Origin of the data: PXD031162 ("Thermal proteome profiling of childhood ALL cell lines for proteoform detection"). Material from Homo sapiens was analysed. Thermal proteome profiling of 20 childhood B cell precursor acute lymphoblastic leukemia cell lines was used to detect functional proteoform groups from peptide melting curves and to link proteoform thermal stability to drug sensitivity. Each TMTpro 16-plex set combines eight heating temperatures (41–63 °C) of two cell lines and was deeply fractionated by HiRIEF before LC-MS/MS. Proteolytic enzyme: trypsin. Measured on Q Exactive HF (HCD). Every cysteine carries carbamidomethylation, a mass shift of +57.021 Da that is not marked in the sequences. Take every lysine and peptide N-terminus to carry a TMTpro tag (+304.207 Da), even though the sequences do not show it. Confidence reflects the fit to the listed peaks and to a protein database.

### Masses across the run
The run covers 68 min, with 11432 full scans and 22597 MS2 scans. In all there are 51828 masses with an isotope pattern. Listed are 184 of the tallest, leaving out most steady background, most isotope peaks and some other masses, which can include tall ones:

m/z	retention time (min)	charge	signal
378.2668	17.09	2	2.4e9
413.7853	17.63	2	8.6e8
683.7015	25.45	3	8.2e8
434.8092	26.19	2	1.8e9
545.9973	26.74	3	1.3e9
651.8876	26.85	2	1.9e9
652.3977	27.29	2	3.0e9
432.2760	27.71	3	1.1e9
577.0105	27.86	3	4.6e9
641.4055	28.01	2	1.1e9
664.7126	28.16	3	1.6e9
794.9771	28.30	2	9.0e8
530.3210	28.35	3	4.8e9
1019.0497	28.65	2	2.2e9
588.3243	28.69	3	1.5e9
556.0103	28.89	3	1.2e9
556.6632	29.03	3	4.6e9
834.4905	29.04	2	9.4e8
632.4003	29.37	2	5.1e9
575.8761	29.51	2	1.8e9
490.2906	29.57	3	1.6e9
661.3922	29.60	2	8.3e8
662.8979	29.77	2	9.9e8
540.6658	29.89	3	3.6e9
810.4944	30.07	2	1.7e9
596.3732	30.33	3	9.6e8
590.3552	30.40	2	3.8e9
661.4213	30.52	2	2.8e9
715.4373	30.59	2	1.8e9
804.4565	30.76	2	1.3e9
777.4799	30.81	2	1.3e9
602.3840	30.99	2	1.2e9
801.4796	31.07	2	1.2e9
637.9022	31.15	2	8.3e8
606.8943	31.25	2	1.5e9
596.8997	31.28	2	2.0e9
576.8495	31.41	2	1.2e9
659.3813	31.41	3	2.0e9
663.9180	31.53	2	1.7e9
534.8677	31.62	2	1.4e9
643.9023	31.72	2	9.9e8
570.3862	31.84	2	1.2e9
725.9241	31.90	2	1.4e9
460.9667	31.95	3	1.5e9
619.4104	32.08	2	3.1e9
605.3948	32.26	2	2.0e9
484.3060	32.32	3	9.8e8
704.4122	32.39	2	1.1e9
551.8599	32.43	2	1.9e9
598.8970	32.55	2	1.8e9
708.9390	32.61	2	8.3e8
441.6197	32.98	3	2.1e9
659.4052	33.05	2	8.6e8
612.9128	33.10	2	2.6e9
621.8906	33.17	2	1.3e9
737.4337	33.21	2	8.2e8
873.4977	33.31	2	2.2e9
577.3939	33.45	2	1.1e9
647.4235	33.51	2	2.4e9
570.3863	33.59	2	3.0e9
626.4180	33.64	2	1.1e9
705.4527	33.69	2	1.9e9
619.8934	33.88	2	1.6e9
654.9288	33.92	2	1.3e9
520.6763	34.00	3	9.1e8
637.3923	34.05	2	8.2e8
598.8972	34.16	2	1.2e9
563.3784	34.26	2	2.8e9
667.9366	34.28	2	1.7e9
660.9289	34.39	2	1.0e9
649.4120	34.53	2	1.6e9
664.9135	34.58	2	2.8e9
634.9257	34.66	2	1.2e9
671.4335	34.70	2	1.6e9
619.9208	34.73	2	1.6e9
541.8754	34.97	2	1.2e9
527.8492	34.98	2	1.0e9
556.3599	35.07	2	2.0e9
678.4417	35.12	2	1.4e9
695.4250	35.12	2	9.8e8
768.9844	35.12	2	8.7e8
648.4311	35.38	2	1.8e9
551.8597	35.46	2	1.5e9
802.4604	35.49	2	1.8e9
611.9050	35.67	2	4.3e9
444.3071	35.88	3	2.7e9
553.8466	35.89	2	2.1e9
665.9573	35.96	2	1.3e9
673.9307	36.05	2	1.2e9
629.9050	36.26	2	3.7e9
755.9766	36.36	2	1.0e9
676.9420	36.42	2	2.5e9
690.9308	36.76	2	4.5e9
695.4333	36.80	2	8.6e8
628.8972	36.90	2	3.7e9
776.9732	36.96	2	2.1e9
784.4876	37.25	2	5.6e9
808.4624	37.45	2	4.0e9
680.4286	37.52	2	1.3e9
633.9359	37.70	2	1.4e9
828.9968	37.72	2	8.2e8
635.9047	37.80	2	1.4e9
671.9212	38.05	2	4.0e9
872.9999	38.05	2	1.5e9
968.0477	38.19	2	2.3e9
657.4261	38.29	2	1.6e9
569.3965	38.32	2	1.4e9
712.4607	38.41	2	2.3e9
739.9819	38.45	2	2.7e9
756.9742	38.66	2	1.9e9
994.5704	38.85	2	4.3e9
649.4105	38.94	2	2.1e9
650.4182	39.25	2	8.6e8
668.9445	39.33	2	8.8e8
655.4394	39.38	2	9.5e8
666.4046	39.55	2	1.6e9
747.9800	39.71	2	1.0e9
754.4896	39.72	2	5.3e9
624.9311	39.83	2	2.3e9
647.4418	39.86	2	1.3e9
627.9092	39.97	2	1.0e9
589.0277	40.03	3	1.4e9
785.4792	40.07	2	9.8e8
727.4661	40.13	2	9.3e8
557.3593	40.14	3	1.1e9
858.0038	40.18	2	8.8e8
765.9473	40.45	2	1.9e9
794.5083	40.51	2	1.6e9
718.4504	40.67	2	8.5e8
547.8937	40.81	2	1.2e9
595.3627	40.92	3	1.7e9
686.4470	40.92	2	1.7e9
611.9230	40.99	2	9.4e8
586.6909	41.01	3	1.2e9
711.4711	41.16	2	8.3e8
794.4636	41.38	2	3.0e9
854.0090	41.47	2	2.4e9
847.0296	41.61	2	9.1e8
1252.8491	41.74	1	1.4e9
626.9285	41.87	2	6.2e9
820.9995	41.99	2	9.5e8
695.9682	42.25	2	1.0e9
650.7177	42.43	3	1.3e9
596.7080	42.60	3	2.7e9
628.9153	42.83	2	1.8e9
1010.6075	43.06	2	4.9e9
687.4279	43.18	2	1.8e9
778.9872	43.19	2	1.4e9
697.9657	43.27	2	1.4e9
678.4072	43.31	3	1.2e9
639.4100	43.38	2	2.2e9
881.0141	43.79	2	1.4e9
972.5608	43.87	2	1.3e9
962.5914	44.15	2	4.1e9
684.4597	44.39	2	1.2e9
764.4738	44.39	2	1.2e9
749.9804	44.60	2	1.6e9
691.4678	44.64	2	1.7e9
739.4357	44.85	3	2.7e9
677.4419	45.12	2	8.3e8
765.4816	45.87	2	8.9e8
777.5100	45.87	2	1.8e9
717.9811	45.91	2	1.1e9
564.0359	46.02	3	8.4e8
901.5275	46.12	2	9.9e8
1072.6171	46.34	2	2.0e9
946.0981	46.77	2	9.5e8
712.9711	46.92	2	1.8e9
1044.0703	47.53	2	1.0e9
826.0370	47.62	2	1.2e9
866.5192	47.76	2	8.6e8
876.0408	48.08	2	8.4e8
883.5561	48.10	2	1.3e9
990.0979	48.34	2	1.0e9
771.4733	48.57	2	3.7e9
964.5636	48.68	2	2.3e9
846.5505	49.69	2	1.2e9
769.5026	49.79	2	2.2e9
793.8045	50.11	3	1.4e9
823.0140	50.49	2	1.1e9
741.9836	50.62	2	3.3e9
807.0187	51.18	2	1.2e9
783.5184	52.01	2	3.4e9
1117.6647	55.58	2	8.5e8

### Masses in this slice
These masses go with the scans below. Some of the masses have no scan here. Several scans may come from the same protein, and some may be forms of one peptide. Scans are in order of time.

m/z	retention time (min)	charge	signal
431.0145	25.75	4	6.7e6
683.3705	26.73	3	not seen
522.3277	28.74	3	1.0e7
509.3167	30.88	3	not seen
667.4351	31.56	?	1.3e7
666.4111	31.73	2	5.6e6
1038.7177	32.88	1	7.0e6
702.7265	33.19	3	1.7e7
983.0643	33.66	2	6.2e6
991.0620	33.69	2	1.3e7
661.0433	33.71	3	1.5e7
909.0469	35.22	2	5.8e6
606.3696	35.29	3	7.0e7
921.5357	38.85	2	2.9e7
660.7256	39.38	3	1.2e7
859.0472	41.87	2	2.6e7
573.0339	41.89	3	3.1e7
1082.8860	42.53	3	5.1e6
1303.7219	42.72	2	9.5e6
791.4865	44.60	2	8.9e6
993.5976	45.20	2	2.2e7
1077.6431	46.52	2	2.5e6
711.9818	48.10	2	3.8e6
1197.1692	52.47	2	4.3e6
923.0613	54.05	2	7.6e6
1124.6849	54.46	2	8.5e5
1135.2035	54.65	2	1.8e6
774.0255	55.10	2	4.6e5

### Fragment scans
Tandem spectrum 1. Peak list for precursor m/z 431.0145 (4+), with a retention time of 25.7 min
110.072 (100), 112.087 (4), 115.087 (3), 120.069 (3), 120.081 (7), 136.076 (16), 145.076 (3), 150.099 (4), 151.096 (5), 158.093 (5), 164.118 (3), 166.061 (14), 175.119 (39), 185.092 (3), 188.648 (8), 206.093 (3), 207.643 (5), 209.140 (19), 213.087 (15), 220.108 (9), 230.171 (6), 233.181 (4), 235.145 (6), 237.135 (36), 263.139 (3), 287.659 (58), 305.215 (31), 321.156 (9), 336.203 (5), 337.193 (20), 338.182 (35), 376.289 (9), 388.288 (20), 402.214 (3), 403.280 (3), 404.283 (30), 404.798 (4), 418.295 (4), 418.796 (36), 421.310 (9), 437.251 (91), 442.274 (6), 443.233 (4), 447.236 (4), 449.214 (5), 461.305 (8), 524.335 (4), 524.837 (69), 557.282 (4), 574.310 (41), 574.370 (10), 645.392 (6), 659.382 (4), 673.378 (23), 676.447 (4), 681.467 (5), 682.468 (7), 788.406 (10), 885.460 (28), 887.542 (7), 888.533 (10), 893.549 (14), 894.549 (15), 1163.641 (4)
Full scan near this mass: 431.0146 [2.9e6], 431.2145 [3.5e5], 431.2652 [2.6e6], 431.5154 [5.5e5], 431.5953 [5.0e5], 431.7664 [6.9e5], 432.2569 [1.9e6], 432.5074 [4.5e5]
Proposed peptide: VKPDVHVYR
P(correct): 0.99
Competing matches: none close
From: Adaptin ear-binding coat-associated protein 2 (NECAP2, Q9NVZ3)
Peaks accounted for:
110.072 imm(H)
112.087 imm(R-NH3)
136.076 imm(Y)
158.093 y1-NH3
175.119 y1
185.092 int. PD-CO
209.140 int. VH-CO
213.087 int. PD
235.145 int. VY-CO
237.135 int. VH
263.139 int. VY
287.659 y4^2
305.215 tag ion
321.156 y2-NH3
336.203 int. VHV
337.193 y5^2
338.182 y2
376.289 a1
404.283 b1
418.796 b2^2
437.251 y3
443.233 y7^2
449.214 int. PDVH
524.837 b4^2
557.282 y4-NH3
574.310 y4
574.370 b5^2
645.392 int. KPD
659.382 y8^2
673.378 y5
788.406 y6
885.460 y7

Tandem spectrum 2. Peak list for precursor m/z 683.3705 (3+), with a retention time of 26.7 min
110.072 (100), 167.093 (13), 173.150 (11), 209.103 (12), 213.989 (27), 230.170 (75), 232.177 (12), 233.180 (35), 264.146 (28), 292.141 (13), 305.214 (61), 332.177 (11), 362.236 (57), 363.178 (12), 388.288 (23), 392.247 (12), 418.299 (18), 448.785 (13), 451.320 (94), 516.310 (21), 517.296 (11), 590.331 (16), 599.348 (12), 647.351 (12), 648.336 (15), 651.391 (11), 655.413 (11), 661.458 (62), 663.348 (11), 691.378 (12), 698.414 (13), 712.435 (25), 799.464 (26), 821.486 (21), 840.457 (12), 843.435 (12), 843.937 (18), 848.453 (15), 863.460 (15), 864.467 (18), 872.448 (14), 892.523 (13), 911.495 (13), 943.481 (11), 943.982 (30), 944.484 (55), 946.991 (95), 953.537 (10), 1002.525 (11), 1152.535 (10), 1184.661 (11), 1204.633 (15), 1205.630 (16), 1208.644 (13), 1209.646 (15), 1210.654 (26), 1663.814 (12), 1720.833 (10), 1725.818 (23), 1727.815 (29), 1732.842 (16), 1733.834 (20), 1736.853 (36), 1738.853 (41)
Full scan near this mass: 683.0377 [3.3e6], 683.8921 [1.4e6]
Proposed peptide: no peptide assigned

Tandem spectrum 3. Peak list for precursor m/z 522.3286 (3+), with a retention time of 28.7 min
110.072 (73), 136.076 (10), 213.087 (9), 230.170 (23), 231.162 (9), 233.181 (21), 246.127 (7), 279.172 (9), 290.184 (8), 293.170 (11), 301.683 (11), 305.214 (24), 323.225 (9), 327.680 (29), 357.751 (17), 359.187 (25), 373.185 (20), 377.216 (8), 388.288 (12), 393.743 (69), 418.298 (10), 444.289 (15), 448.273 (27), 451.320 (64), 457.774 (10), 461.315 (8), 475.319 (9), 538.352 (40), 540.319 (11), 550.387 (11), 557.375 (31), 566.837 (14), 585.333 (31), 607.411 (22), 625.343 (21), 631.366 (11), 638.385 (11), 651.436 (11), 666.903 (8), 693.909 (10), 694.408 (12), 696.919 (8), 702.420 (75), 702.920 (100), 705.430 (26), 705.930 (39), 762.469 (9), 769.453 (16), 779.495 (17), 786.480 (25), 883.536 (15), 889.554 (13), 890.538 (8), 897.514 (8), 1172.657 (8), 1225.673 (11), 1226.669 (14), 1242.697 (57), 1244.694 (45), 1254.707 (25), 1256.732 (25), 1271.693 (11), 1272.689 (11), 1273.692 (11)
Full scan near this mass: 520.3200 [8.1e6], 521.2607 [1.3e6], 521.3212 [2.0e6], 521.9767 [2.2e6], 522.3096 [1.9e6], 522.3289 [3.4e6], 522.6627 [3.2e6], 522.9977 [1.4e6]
Proposed peptide: RLPDQLSK
P(correct): 0.99
Competing matches: none close
From: Rap guanine nucleotide exchange factor 2 (RAPGEF2, Q9Y4G8)
Peaks accounted for:
231.162 b1^2
305.214 tag ion
393.743 b4^2
451.320 y1
457.774 b5^2
461.315 b1
538.352 y2
557.375 b2-NH3
651.436 y3
762.469 y4-NH3
769.453 b4-NH3
779.495 y4
786.480 b4
897.514 b5-NH3

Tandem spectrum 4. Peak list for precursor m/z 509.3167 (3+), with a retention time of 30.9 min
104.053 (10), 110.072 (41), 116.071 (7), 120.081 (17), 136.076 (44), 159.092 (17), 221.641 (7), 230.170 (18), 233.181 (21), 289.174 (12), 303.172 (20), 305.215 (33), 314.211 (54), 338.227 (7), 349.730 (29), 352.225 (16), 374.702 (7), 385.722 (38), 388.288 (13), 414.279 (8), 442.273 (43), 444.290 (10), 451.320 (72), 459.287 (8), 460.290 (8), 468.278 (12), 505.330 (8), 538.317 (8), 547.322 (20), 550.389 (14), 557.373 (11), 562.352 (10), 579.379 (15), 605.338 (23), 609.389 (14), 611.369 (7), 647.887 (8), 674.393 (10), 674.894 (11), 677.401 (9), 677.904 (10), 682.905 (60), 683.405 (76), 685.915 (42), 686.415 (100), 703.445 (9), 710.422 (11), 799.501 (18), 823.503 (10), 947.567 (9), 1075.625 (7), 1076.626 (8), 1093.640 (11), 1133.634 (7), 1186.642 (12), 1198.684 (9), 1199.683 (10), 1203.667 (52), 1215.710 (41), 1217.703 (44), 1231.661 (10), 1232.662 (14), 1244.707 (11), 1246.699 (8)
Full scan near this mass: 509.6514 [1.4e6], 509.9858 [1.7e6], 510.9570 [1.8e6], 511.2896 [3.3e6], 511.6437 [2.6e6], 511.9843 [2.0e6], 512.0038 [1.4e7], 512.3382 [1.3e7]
Proposed peptide: RLELMQK
P(correct): 0.90
Competing matches: none close
From: Intersectin-2 (ITSN2, Q9NZM3)
Peaks accounted for:
104.053 imm(M)
305.215 tag ion
352.225 b3^2
451.320 y1
538.317 b6^2
557.373 b2-NH3
562.352 y2-NH3
579.379 y2
686.415 b3-NH3
703.445 b3
710.422 y3
799.501 b4-NH3
823.503 y4
947.567 b5
1075.625 b6
1076.626 b6 13C

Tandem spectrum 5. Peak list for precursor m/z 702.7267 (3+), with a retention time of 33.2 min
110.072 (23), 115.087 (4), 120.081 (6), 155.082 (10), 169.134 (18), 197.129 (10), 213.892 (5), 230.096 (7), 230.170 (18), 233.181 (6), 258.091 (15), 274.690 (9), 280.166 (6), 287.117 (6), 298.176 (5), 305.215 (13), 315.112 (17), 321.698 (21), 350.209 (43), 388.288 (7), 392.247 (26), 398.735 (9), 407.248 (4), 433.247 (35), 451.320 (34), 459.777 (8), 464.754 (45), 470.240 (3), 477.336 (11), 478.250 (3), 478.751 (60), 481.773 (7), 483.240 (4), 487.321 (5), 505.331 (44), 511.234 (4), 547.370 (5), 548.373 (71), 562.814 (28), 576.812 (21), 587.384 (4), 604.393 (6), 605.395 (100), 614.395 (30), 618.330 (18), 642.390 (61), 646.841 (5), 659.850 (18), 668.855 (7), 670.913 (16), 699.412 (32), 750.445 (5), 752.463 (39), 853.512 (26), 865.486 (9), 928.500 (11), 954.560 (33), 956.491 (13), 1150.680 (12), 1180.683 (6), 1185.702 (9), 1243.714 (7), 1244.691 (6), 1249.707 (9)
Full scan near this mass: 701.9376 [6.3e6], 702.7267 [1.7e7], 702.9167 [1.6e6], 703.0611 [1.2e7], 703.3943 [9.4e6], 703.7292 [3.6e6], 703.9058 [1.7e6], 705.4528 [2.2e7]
Proposed peptide: SLHGPCPVTTFGPK
P(correct): 0.99
Competing matches: none close
From: NAD kinase (NADK, O95544)
Peaks accounted for:
110.072 imm(H)
120.081 imm(F)
155.082 int. GP
169.134 int. PV-CO
197.129 int. PV
230.096 int. PC-CO
258.091 int. PC
274.690 y2^2
280.166 int. PVT-H2O
298.176 int. PVT
305.215 tag ion
315.112 int. GPC
321.698 b3^2
350.209 b4^2
392.247 b1
398.735 b5^2
451.320 y1
477.336 a2
478.751 b6^2
487.321 b2-H2O
505.331 b2
548.373 y2
576.812 b8^2
587.384 y3-H2O
605.395 y3
614.395 a3
618.330 b9-H2O^2
642.390 b3
668.855 b10-H2O^2
699.412 b4
752.463 y4
853.512 y5
928.500 a6
954.560 y6
956.491 b6
1150.680 y8

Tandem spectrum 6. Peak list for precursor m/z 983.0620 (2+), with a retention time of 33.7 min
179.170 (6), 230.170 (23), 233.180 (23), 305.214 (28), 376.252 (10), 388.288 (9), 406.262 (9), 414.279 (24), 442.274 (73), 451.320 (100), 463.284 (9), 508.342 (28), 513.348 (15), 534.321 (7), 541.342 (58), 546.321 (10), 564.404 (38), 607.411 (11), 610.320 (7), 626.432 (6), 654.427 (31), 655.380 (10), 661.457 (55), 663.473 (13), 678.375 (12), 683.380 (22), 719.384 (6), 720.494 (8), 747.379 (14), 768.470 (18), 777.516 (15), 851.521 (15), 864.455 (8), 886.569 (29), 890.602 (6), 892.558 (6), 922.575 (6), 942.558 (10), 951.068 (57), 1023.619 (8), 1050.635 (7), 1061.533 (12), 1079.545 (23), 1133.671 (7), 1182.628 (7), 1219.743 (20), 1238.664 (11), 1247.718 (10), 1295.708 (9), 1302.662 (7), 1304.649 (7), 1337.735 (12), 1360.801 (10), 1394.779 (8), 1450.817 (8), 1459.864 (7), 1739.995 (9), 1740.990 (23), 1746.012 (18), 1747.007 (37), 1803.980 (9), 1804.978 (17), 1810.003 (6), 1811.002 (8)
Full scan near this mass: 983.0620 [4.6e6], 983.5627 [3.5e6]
Proposed peptide: HVINM[+15.9949]CLNVIK
P(correct): 0.90
Competing matches: none close
From: COP9 signalosome complex subunit 1 (GPS1, Q13098)
Peaks accounted for:
305.214 tag ion
414.279 a1
442.274 b1
451.320 y1
513.348 a2
541.342 b2
564.404 y2
626.432 a3
654.427 b3
663.473 y3
768.470 b4
777.516 y4
890.602 y5
951.068 parent-CH4SO^2
1050.635 y6
1133.671 y7-CH4SO
1238.664 b8-CH4SO
1247.718 y8-CH4SO
1302.662 b8
1337.735 b9-CH4SO
1360.801 y9-CH4SO
1450.817 b10-CH4SO
1459.864 y10-CH4SO
Probable co-eluting peptide: ASM[+15.9949]HPVTAMLVGK [z=2] - b2 463.284, y2 508.342, y3 607.411, b3 610.320, y4 720.494, b4 747.379, y6 922.575, y7 1023.619, y9 1219.743

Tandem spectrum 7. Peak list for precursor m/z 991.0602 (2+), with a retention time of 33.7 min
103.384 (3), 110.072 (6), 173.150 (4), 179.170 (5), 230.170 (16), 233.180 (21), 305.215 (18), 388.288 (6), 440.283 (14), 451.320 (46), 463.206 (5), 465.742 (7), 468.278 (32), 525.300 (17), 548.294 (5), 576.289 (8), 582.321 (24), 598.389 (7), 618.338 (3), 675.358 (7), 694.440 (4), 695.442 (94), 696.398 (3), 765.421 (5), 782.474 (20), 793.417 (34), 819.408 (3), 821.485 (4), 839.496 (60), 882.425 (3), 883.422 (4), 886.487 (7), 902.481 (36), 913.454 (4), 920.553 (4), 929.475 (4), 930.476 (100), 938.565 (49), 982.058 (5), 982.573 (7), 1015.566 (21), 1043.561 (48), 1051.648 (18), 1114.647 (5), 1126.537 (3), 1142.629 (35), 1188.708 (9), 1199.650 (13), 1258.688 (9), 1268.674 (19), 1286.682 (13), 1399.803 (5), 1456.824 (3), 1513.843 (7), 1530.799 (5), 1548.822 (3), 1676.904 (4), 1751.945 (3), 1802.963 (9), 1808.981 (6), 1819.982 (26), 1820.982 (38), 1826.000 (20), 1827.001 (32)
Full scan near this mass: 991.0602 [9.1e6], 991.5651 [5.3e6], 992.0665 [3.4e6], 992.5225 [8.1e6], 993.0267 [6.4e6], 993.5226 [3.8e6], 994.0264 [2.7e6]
Proposed peptide: YGGPNHIVGSPFK
P(correct): 0.99
Competing matches: none close
From: Filamin-B (FLNB, O75369)
Peaks accounted for:
110.072 imm(H)
305.215 tag ion
440.283 a1
451.320 y1
465.742 b6^2
468.278 b1
525.300 b2
582.321 b3
598.389 y2
618.338 int. PNHIVG
695.442 y3
765.421 a5
782.474 y4
793.417 b5
821.485 y5-H2O
839.496 y5
902.481 a6
913.454 b6-NH3
920.553 y6-H2O
930.476 b6
938.565 y6
982.058 parent-H2O^2
1015.566 a7
1043.561 b7
1051.648 y7
1142.629 b8
1188.708 y8
1199.650 b9
1258.688 a10
1268.674 b10-H2O
1286.682 b10
1399.803 y10
1456.824 y11
1513.843 y12
1530.799 b12

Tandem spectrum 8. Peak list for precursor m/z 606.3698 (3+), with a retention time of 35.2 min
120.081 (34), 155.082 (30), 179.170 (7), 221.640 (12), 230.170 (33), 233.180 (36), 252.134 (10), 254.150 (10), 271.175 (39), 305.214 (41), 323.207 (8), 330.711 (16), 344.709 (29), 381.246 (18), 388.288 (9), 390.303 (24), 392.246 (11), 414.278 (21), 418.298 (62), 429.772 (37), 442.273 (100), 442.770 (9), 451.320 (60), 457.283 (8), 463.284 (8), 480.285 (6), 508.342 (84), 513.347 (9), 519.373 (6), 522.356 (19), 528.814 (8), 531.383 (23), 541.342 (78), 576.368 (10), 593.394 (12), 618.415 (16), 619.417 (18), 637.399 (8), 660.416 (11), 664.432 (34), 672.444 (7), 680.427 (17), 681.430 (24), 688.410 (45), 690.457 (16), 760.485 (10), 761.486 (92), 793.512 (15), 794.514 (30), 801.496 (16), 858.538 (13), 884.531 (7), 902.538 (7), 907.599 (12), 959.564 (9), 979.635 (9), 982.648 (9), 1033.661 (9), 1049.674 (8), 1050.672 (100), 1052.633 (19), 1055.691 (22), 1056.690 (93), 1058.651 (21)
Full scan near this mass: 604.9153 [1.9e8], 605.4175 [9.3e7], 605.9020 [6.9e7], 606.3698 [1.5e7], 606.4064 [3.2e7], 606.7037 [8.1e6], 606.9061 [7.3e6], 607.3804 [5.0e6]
Proposed peptide: HVFLTGPPGVGK
P(correct): 0.99
Competing matches: none close
From: Cancer-related nucleoside-triphosphatase (NTPCR, Q9BSD7)
Peaks accounted for:
120.081 imm(F)
155.082 int. GP
221.640 b1^2
252.134 int. GPP
254.150 int. PGV
271.175 b2^2
305.214 tag ion
344.709 b3^2
381.246 y5^2
392.246 b4-H2O^2
414.278 a1
429.772 y6^2
442.273 b1
442.770 b5-H2O^2
451.320 y1
480.285 b6^2
508.342 y2
513.347 a2
528.814 b7^2
541.342 b2
660.416 a3
664.432 y4
688.410 b3
761.486 y5
801.496 b4
858.538 y6
884.531 b5-H2O
902.538 b5
959.564 b6

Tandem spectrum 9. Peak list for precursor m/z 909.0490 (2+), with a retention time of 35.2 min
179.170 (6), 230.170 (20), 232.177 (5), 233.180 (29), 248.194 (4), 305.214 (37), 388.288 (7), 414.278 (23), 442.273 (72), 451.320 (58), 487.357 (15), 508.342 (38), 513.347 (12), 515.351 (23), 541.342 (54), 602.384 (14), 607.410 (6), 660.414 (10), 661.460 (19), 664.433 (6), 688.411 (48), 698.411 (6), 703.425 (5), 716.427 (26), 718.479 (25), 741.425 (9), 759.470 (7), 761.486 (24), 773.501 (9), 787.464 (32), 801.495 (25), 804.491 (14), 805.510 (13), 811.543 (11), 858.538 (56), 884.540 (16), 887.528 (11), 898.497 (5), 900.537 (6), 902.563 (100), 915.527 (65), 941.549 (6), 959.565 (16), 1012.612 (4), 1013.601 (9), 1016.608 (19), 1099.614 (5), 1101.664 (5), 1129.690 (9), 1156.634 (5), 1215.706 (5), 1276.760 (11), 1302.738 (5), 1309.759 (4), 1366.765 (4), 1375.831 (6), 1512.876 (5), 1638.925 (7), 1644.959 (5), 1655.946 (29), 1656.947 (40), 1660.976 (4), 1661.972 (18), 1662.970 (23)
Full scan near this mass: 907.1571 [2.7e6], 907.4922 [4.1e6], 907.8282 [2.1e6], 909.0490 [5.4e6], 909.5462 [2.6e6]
The same neutral mass as scan 8, in a different charge state and at about the same time. Recurring here: scan 8's b3, b4, b6, y1, y2, y4, y5 and y6.
Proposed peptide: HVFLTGPPGVGK
P(correct): 0.99
Competing matches: none close
From: Cancer-related nucleoside-triphosphatase (NTPCR, Q9BSD7)
Peaks accounted for:
305.214 tag ion
414.278 a1
442.273 b1
451.320 y1
508.342 y2
513.347 a2
541.342 b2
607.410 y3
660.414 a3
664.433 y4
688.411 b3
761.486 y5
773.501 a4
801.495 b4
858.538 y6
884.540 b5-H2O
900.537 parent-NH3^2
941.549 b6-H2O
959.565 b6
1016.608 y8
1129.690 y9
1276.760 y10
1309.759 b10
1375.831 y11

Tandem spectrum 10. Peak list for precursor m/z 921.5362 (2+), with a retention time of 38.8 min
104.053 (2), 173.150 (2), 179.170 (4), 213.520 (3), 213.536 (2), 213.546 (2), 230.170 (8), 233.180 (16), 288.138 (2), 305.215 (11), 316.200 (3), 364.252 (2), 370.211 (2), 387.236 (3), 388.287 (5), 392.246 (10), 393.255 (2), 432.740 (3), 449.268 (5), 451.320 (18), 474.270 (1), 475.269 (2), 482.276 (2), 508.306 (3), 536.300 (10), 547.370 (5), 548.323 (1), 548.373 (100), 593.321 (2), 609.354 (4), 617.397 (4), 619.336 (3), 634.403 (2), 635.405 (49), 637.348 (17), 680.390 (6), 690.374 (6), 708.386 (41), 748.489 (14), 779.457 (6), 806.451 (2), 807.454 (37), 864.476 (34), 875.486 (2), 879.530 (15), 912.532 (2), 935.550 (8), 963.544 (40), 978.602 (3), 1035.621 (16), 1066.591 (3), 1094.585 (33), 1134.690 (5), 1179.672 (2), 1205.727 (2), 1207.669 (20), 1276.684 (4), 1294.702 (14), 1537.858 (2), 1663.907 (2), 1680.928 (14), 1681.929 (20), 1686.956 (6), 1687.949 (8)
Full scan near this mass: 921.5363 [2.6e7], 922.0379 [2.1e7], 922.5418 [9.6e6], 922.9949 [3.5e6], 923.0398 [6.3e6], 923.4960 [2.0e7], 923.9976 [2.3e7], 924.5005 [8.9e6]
Proposed peptide: SGSTAVGVMISPK
P(correct): 0.99
Competing matches: none close
From: Protein phosphatase 1B (PPM1B, O75688)
Peaks accounted for:
104.053 imm(M)
288.138 int. GVM
305.215 tag ion
364.252 a1
392.246 b1
449.268 b2
451.320 y1
508.306 a3
536.300 b3
548.373 y2
609.354 a4
617.397 y3-H2O
619.336 b4-H2O
635.405 y3
637.348 b4
680.390 a5
690.374 b5-H2O
708.386 b5
748.489 y4
779.457 a6
807.454 b6
864.476 b7
879.530 y5
912.532 parent-H2O^2
935.550 a8
963.544 b8
978.602 y6
1035.621 y7
1066.591 a9
1094.585 b9
1134.690 y8
1179.672 a10
1205.727 y9
1207.669 b10
1276.684 b11-H2O
1294.702 b11

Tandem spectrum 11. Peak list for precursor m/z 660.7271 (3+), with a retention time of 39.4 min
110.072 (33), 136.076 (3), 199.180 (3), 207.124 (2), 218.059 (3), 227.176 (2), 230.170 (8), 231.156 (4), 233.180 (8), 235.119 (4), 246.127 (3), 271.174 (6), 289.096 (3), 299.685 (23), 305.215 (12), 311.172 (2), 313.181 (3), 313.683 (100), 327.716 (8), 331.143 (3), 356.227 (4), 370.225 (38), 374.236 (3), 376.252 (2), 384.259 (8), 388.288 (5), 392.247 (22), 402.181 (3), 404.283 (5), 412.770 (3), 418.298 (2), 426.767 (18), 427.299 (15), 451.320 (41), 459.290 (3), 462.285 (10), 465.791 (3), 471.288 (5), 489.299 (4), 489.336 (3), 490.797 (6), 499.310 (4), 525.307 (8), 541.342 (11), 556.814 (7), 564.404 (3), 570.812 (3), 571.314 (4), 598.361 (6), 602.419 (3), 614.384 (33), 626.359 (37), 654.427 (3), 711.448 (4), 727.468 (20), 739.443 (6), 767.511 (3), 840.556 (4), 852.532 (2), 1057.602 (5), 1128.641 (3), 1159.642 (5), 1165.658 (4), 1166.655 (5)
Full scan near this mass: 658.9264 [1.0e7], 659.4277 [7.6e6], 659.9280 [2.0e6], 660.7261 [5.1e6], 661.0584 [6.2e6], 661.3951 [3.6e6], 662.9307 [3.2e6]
Proposed peptide: SPHILAGCILYK
P(correct): 0.99
Competing matches: none close
From: BLOC-3 complex member HPS4 (HPS4, Q9NQG7)
Peaks accounted for:
110.072 imm(H)
136.076 imm(Y)
199.180 int. IL-CO
207.124 int. PH-CO
218.059 int. GC
227.176 int. IL
235.119 int. PH
289.096 int. AGC
305.215 tag ion
313.683 b3^2
331.143 int. GCI
370.225 b4^2
392.247 b1
402.181 int. LAGC
426.767 b5^2
451.320 y1
462.285 b6^2
471.288 b2-H2O
489.299 b2
490.797 b7^2
570.812 b8^2
571.314 b8^2 13C
598.361 a3
614.384 y2
626.359 b3
711.448 a4
727.468 y3
739.443 b4
840.556 y4
852.532 b5
1057.602 y6
1128.641 y7

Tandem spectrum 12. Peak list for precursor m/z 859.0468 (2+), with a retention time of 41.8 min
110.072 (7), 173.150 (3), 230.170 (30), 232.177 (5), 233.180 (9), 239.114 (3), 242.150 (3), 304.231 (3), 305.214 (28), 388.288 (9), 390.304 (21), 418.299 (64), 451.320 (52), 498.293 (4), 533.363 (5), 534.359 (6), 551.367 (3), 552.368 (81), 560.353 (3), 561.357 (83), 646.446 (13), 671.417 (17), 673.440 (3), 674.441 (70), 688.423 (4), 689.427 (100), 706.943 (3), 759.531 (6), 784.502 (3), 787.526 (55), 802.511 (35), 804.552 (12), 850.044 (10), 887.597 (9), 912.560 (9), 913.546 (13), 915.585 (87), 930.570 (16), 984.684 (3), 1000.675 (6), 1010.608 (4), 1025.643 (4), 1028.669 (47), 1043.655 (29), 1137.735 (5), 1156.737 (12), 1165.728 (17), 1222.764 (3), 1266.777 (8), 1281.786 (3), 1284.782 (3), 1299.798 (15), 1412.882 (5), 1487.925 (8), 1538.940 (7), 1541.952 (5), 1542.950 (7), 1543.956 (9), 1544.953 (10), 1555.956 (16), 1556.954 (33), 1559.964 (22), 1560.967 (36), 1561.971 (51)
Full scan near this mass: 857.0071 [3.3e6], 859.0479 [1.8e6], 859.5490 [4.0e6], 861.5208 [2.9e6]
Proposed peptide: LE[+14.0157]ILQIHTK
P(correct): 0.90
Competing matches: none close
From: Transitional endoplasmic reticulum ATPase (VCP, P55072)
Peaks accounted for:
110.072 imm(H)
239.114 int. HT
242.150 int. LQ
305.214 tag ion
390.304 a1
418.299 b1
451.320 y1
498.293 int. E[+14.0157]ILQ
533.363 a2
534.359 y2-H2O
552.368 y2
561.357 b2
646.446 a3
671.417 y3-H2O
674.441 b3
689.427 y3
759.531 a4
784.502 y4-H2O
787.526 b4
802.511 y4
850.044 parent-H2O^2
912.560 y5-H2O
913.546 y5-NH3
915.585 b5
930.570 y5
1000.675 a6
1025.643 y6-H2O
1028.669 b6
1043.655 y6
1137.735 a7
1156.737 y7
1165.728 b7
1266.777 b8
1281.786 y8-H2O
1299.798 y8

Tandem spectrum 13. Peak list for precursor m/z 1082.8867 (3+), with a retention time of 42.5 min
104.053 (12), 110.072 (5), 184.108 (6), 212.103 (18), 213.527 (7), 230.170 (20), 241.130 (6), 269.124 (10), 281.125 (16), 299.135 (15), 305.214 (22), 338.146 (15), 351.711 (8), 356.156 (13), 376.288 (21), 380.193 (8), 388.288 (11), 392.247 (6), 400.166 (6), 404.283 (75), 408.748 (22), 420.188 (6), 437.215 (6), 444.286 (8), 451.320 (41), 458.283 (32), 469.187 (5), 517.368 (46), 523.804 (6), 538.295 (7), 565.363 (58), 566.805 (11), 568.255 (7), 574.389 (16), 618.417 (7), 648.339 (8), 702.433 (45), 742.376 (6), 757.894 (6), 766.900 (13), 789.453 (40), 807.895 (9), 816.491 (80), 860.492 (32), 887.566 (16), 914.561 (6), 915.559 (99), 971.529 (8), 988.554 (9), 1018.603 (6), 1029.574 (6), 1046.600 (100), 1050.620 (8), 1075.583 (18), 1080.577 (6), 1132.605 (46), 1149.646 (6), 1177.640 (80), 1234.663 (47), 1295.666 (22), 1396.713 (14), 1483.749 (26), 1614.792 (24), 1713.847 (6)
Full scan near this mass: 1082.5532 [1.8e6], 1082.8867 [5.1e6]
Proposed peptide: VLGQNVMMGPNSVMSTYGSQASHNK selected as M+1
P(correct): 0.99
Competing matches: none close
From: Forkhead box protein O1 (FOXO1, Q12778)
Peaks accounted for:
104.053 imm(M)
110.072 imm(H)
184.108 int. PN-CO
212.103 int. PN
269.124 int. GPN
281.125 int. PNS-H2O
299.135 int. PNS
305.214 tag ion
351.711 y3^2
356.156 int. GPNS
376.288 a1
400.166 int. MGPN
404.283 b1
451.320 y1
517.368 b2
538.295 y7^2
565.363 y2
566.805 y8^2
574.389 b3
648.339 y9^2
742.376 y11^2
789.453 y4
807.895 y12^2
816.491 b5
860.492 y5
887.566 a6
915.559 b6
971.529 y6-NH3
988.554 y6
1018.603 a7
1029.574 b7-NH3
1046.600 b7
1075.583 y7
1132.605 y8
1149.646 a8
1177.640 b8
1234.663 b9
1295.666 y9
1396.713 y10
1483.749 y11
1614.792 y12
1713.847 y13

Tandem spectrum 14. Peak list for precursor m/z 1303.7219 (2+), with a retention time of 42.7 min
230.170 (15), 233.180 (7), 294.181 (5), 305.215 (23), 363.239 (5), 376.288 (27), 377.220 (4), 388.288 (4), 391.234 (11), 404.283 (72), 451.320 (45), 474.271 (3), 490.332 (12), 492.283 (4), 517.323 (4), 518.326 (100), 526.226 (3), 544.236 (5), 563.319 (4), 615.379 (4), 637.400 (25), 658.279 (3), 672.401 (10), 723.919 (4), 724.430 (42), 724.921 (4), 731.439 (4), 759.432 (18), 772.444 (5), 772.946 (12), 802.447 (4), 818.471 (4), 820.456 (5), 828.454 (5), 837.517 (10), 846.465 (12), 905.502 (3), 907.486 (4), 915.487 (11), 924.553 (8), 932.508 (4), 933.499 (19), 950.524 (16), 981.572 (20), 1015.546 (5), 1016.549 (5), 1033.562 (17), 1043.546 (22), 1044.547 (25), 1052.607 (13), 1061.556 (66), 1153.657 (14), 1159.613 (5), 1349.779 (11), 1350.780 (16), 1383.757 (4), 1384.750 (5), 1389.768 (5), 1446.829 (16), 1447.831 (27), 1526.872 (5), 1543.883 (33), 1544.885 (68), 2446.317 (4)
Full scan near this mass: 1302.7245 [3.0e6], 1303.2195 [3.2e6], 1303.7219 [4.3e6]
Proposed peptide: unassigned

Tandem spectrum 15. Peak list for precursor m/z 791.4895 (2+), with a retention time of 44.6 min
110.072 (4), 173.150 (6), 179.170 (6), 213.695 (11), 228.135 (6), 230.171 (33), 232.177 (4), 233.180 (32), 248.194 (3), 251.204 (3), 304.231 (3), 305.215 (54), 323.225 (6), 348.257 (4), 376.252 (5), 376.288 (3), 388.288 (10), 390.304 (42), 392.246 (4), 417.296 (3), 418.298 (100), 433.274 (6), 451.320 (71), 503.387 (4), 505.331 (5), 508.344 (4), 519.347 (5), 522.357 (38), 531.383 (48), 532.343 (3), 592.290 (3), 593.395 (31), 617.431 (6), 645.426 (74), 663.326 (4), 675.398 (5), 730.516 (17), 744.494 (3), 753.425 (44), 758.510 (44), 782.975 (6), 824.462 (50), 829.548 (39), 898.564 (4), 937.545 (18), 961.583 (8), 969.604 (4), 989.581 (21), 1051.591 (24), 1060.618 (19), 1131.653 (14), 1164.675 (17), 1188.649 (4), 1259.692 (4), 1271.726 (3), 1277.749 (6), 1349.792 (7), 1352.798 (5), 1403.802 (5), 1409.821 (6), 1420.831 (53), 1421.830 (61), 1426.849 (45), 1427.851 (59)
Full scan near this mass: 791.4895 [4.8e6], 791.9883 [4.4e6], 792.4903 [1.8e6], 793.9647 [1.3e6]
Proposed peptide: LLNIACAAK
P(correct): 0.99
Competing matches: none close
From: Rap guanine nucleotide exchange factor 2 (RAPGEF2, Q9Y4G8) (or a close relative)
Peaks accounted for:
228.135 int. LN
305.215 tag ion
390.304 a1
418.298 b1
451.320 y1
503.387 a2
505.331 y2-NH3
522.357 y2
531.383 b2
593.395 y3
617.431 a3
645.426 b3
730.516 a4
753.425 y4
758.510 b4
782.975 parent-NH3^2
824.462 y5
829.548 b5
937.545 y6
961.583 a6
989.581 b6
1051.591 y7
1060.618 b7
1131.653 b8
1164.675 y8

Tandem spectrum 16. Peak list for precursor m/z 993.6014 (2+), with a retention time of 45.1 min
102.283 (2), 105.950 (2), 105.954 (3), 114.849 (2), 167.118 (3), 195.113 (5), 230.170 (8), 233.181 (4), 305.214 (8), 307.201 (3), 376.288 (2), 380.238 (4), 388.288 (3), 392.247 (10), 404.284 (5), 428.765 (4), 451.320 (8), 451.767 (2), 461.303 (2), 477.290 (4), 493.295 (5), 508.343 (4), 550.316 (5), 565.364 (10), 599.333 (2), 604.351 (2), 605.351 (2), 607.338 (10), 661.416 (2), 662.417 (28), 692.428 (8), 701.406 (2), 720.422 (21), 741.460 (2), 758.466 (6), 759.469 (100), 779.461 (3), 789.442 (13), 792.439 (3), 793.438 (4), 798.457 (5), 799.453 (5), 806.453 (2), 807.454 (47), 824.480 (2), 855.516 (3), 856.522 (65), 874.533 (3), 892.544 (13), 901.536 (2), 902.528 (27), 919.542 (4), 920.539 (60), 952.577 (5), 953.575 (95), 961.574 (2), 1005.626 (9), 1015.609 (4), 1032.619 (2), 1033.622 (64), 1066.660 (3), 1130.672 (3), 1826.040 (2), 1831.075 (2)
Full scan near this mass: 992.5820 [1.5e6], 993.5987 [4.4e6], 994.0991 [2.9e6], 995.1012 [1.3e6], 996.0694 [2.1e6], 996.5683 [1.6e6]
Proposed peptide: STGGLSLLPPPPGGK
P(correct): 0.99
Competing matches: none close
From: Adaptin ear-binding coat-associated protein 2 (NECAP2, Q9NVZ3)
Peaks accounted for:
167.118 int. PP-CO
195.113 int. PP
305.214 tag ion
392.247 b1
451.320 y1
477.290 y7^2
493.295 b2
508.343 y2
550.316 b3
565.364 y3
607.338 b4
662.417 y4
692.428 a5
720.422 b5
759.469 y5
779.461 a6
789.442 b6-H2O
807.454 b6
856.522 y6
892.544 a7
902.528 b7-H2O
920.539 b7
953.575 y7
1005.626 a8
1015.609 b8-H2O
1033.622 b8
1066.660 y8
1130.672 b9

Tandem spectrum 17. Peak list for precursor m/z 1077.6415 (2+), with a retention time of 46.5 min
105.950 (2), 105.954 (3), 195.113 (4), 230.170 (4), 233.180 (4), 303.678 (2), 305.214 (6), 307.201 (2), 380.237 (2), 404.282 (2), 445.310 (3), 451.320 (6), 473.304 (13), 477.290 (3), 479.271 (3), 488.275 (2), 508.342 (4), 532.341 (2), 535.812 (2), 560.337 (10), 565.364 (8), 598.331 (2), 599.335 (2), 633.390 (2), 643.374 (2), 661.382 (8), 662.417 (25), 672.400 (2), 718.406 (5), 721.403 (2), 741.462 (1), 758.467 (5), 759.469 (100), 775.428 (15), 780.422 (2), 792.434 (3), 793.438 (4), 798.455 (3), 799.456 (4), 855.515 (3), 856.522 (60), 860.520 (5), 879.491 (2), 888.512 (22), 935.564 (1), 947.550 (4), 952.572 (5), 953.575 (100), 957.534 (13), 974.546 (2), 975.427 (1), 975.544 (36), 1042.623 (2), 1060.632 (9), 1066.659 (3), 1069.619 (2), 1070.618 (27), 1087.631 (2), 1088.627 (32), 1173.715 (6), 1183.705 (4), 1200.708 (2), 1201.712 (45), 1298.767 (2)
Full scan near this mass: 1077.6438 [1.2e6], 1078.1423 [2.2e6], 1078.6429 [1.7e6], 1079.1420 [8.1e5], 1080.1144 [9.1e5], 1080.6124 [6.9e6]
Compared with scan 16, this peptide measures about 168.08 Da heavier. Shared peaks include scan 16's y1, y2, y3, y4, y5, y6, y7 and y8. Moved by the same mass: scan 16's b1 to 560.337 (b3 here), b2 to 661.382 (b4 here), b3 to 718.406 (b5 here), b4 to 775.428 (b6 here), b5 to 888.512 (b7 here).
Proposed peptide: PASTGGLSLLPPPPGGK
P(correct): 0.99
Competing matches: none close
From: Adaptin ear-binding coat-associated protein 2 (NECAP2, Q9NVZ3)
Peaks accounted for:
195.113 int. PP
305.214 tag ion
445.310 a2
451.320 y1
473.304 b2
508.342 y2
532.341 a3
560.337 b3
565.364 y3
633.390 a4
643.374 b4-H2O
661.382 b4
662.417 y4
718.406 b5
759.469 y5
775.428 b6
856.522 y6
860.520 a7
888.512 b7
947.550 a8
953.575 y7
957.534 b8-H2O
975.544 b8
1060.632 a9
1066.659 y8
1070.618 b9-H2O
1088.627 b9
1173.715 a10
1183.705 b10-H2O
1201.712 b10
1298.767 b11

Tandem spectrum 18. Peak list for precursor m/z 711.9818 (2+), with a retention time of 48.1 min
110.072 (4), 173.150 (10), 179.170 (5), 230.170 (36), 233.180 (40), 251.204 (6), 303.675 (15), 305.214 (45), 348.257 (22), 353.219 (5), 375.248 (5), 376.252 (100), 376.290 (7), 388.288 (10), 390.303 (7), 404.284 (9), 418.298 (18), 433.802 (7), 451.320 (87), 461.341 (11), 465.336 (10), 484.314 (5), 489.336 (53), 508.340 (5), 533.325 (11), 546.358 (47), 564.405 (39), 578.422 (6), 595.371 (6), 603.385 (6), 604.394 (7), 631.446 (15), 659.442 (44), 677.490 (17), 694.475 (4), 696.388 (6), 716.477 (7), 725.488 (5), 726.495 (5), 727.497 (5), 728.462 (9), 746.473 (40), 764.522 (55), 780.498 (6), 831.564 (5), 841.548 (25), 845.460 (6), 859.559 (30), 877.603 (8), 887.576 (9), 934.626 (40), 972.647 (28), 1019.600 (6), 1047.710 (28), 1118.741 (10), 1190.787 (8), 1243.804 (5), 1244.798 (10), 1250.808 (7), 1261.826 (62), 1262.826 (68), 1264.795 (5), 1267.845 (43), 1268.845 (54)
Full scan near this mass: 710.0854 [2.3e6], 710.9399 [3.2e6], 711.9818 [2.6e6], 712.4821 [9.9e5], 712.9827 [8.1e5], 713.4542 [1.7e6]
Proposed peptide: AIGISLLK
P(correct): 0.99
Competing matches: none close
From: N-acylneuraminate cytidylyltransferase (CMAS, Q8NFW8)
Peaks accounted for:
305.214 tag ion
348.257 a1
376.252 b1
451.320 y1
461.341 a2
489.336 b2
546.358 b3
564.405 y2
631.446 a4
659.442 b4
677.490 y3
728.462 b5-H2O
746.473 b5
764.522 y4
831.564 a6
841.548 b6-H2O
859.559 b6
877.603 y5
934.626 y6
972.647 b7
1047.710 y7

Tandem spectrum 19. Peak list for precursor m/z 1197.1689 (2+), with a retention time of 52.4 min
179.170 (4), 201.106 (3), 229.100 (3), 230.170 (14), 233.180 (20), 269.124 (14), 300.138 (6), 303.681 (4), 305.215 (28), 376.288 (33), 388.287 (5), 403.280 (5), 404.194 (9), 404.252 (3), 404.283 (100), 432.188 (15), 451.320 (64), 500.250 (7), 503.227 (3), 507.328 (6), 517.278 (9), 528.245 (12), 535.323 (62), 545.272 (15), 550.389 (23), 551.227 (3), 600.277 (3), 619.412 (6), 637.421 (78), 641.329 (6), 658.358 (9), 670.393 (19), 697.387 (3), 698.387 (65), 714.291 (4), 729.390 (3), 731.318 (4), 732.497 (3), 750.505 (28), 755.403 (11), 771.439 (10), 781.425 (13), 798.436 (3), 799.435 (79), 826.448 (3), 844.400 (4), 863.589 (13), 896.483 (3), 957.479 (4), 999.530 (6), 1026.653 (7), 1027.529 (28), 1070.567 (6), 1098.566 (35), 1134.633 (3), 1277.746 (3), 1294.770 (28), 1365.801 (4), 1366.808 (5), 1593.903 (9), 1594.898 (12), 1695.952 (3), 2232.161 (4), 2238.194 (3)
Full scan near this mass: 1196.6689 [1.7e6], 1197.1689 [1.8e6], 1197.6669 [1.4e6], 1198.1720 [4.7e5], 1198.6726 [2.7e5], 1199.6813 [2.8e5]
Proposed peptide: VMYTPMAPGNYLISVK selected as M+1
P(correct): 0.99
Competing matches: none close
From: Filamin-B (FLNB, O75369)
Peaks accounted for:
201.106 int. PM-CO
229.100 int. PM
269.124 int. PGN
300.138 int. PMA
305.215 tag ion
376.288 a1
404.283 b1
432.188 int. PGNY
451.320 y1
507.328 a2
535.323 b2
545.272 int. PGNYL
550.389 y2
619.412 y3-H2O
637.421 y3
658.358 int. PGNYLI
670.393 a3
698.387 b3
732.497 y4-H2O
750.505 y4
771.439 a4
781.425 b4-H2O
799.435 b4
863.589 y5
896.483 b5
999.530 a6
1026.653 y6
1027.529 b6
1070.567 a7
1098.566 b7
1277.746 y9-NH3
1294.770 y9
1365.801 y10
1366.808 y10 13C
1593.903 y12
1594.898 y12 13C

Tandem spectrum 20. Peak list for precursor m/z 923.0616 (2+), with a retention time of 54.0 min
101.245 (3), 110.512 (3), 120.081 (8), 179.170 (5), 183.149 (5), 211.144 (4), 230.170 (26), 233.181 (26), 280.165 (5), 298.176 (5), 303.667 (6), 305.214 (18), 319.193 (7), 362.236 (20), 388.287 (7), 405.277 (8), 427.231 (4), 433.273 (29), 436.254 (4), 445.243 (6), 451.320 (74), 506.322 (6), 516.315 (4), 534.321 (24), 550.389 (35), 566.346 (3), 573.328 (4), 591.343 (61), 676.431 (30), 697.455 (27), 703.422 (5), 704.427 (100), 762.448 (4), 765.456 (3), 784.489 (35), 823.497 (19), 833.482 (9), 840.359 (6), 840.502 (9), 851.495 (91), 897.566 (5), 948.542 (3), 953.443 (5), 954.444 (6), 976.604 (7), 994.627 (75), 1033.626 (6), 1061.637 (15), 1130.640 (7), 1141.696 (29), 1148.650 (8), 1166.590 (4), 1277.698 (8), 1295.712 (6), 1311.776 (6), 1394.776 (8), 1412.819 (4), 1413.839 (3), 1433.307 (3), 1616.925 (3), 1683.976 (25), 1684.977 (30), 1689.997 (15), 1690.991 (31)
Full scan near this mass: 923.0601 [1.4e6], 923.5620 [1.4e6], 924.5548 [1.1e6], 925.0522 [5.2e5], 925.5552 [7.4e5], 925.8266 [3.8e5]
Proposed peptide: GATGIFPLSFVK
P(correct): 0.99
Competing matches: none close
From: Neutrophil cytosol factor 4 (NCF4, Q15080)
Peaks accounted for:
120.081 imm(F)
183.149 int. PL-CO
211.144 int. PL
280.165 int. PLS-H2O
298.176 int. PLS
305.214 tag ion
362.236 b1
405.277 a2
433.273 b2
445.243 int. FPLS
451.320 y1
506.322 a3
516.315 b3-H2O
534.321 b3
550.389 y2
573.328 b4-H2O
591.343 b4
676.431 a5
697.455 y3
704.427 b5
784.489 y4
823.497 a6
833.482 b6-H2O
851.495 b6
897.566 y5
948.542 b7
994.627 y6
1061.637 b8
1141.696 y7

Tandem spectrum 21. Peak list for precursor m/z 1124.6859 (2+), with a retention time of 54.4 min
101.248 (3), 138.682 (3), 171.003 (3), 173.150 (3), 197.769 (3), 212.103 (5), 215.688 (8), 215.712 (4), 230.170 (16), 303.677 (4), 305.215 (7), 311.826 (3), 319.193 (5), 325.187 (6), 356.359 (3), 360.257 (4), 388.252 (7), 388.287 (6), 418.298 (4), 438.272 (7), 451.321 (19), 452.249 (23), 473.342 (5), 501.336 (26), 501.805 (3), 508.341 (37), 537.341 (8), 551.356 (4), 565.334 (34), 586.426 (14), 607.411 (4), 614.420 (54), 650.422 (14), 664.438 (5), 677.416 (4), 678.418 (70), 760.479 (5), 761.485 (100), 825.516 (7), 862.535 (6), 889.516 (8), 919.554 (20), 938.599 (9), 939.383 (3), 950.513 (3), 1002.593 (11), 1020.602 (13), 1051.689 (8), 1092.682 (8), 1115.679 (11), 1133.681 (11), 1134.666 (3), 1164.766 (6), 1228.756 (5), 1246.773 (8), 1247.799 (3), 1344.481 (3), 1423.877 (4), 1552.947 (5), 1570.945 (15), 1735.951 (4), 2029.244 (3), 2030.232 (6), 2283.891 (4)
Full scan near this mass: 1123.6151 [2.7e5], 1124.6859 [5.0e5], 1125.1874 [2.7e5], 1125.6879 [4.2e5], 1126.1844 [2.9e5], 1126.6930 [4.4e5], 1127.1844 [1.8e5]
Proposed peptide: M[+15.9949]LLPNILLTGTPGVGK
P(correct): 0.99
Competing matches: none close
From: Adenylate kinase isoenzyme 6 (AK6, Q9Y3D8)
Peaks accounted for:
212.103 int. PN
305.215 tag ion
325.187 int. LPN
438.272 int. LLPN
451.321 y1
452.249 b1
501.336 b2-CH4SO
501.805 y8-H2O^2
508.341 y2
537.341 a2
551.356 int. PNILL
565.334 b2
607.411 y3
614.420 b3-CH4SO
650.422 a3
664.438 y4
678.418 b3
761.485 y5
825.516 b5-CH4SO
862.535 y6
889.516 b5
919.554 y7
938.599 b6-CH4SO
1002.593 b6
1020.602 y8
1051.689 b7-CH4SO
1092.682 parent-CH4SO^2
1115.679 b7
1133.681 y9
1164.766 b8-CH4SO
1228.756 b8
1246.773 y10
1423.877 b11-CH4SO
1552.947 y13-H2O
1570.945 y13

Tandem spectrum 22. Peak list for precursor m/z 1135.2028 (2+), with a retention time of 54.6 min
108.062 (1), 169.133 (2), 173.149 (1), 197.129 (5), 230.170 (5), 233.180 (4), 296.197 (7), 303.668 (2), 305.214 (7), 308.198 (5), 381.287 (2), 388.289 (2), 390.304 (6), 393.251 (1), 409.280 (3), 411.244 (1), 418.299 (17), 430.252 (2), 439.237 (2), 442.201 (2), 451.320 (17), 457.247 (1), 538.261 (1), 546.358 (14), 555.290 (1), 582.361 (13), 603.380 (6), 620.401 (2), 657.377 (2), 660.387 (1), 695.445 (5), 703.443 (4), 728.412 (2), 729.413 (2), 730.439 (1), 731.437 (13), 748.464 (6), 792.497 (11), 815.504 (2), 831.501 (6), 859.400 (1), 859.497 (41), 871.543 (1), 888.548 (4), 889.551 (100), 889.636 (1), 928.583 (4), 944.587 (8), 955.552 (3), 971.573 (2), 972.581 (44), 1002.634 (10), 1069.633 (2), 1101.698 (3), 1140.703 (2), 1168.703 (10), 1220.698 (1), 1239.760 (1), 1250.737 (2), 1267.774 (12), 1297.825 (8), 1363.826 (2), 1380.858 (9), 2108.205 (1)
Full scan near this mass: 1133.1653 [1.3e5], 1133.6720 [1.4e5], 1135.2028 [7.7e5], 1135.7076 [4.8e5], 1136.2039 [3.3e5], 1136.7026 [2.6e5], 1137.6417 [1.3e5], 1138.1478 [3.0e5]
Proposed peptide: LQGQQLPVVLPPIMK
P(correct): 0.99
Competing matches: none close
From: Intersectin-2 (ITSN2, Q9NZM3)
Peaks accounted for:
169.133 int. PV-CO
197.129 int. PV
296.197 int. PVV
305.214 tag ion
308.198 int. LPP
390.304 a1
409.280 int. LPVV
418.299 b1
439.237 int. PPIM
442.201 int. QGQQ
451.320 y1
546.358 b2
582.361 y2
603.380 b3
695.445 y3
703.443 a4
731.437 b4
792.497 y4
831.501 a5
859.497 b5
889.551 y5
944.587 a6
955.552 b6-NH3
972.581 b6
1002.634 y6
1069.633 b7
1101.698 y7
1140.703 a8
1168.703 b8
1250.737 b9-NH3
1267.774 b9
1297.825 y9
1363.826 b10-NH3
1380.858 b10

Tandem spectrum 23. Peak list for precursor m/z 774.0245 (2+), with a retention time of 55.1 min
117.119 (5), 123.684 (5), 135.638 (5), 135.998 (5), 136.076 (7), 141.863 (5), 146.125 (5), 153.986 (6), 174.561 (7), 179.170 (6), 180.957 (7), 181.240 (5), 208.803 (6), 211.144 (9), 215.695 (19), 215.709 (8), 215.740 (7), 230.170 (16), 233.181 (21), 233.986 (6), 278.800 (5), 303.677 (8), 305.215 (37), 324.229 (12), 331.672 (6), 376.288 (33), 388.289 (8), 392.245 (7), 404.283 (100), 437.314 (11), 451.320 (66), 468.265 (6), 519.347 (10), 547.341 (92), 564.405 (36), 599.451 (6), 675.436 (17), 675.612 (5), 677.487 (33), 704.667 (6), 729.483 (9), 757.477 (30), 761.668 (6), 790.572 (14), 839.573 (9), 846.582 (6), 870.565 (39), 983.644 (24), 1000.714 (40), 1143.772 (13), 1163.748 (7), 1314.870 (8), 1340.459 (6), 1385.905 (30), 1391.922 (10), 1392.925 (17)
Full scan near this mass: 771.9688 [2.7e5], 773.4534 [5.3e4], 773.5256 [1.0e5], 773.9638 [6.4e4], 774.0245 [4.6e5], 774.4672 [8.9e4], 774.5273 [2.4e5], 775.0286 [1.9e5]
Proposed peptide: VE[+14.0157]PLLLLK
P(correct): 0.90
Competing matches: none close
From: BLOC-3 complex member HPS4 (HPS4, Q9NQG7)
Peaks accounted for:
211.144 int. PL
305.215 tag ion
324.229 int. PLL
376.288 a1
404.283 b1
437.314 int. PLLL
451.320 y1
519.347 a2
547.341 b2
564.405 y2
677.487 y3
729.483 a4
757.477 b4
790.572 y4
870.565 b5
983.644 b6
1000.714 y6
1143.772 y7

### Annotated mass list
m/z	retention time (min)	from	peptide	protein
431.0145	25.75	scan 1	VKPDVHVYR	NECAP2
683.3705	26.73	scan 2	no label	-
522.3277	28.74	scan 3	RLPDQLSK	RAPGEF2
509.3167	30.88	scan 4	RLELMQK	ITSN2
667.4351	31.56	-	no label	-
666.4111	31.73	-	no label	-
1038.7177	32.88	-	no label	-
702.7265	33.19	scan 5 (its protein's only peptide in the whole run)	SLHGPCPVTTFGPK	NADK (rests on one peptide)
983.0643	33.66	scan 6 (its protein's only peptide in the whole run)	HVINM[+15.9949]CLNVIK	GPS1 (rests on one peptide)
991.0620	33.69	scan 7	YGGPNHIVGSPFK	FLNB
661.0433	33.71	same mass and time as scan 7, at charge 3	YGGPNHIVGSPFK	FLNB
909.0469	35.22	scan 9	HVFLTGPPGVGK	NTPCR
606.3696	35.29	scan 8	HVFLTGPPGVGK	NTPCR
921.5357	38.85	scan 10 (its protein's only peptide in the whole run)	SGSTAVGVMISPK	PPM1B (rests on one peptide)
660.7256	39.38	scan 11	SPHILAGCILYK	HPS4
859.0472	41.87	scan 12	LE[+14.0157]ILQIHTK	VCP
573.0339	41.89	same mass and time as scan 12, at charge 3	LE[+14.0157]ILQIHTK	VCP
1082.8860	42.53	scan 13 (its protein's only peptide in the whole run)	VLGQNVMMGPNSVMSTYGSQASHNK selected as M+1	FOXO1 (rests on one peptide)
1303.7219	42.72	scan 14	no label	-
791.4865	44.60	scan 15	LLNIACAAK	RAPGEF2 (or a close relative)
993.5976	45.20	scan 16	STGGLSLLPPPPGGK	NECAP2
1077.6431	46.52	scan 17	PASTGGLSLLPPPPGGK	NECAP2
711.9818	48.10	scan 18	AIGISLLK	CMAS
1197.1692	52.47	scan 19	VMYTPMAPGNYLISVK selected as M+1	FLNB
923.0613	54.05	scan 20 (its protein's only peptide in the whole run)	GATGIFPLSFVK	NCF4 (rests on one peptide)
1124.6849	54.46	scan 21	M[+15.9949]LLPNILLTGTPGVGK	AK6
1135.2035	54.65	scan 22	LQGQQLPVVLPPIMK	ITSN2
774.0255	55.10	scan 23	VE[+14.0157]PLLLLK	HPS4

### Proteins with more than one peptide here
- Scans 1, 16 and 17: 3 peptides of Adaptin ear-binding coat-associated protein 2 (NECAP2, Q9NVZ3). These scans cover residues 12-20 and 179-195 of its 263 residues.
- Scans 3 and 15: 2 peptides of Rap guanine nucleotide exchange factor 2 (RAPGEF2, Q9Y4G8). These scans cover residues 372-380 and 667-674 of its 1499 residues. 1 of the peptides could also come from a close relative.
- Scans 4 and 22: 2 peptides of Intersectin-2 (ITSN2, Q9NZM3). These scans cover residues 90-104 and 679-685 of its 1697 residues.
- Scans 7 and 19: 2 peptides of Filamin-B (FLNB, O75369). These scans cover residues 2440-2468 of its 2602 residues.
- Scans 11 and 23: 2 peptides of BLOC-3 complex member HPS4 (HPS4, Q9NQG7). These scans cover residues 168-175 and 186-197 of its 708 residues.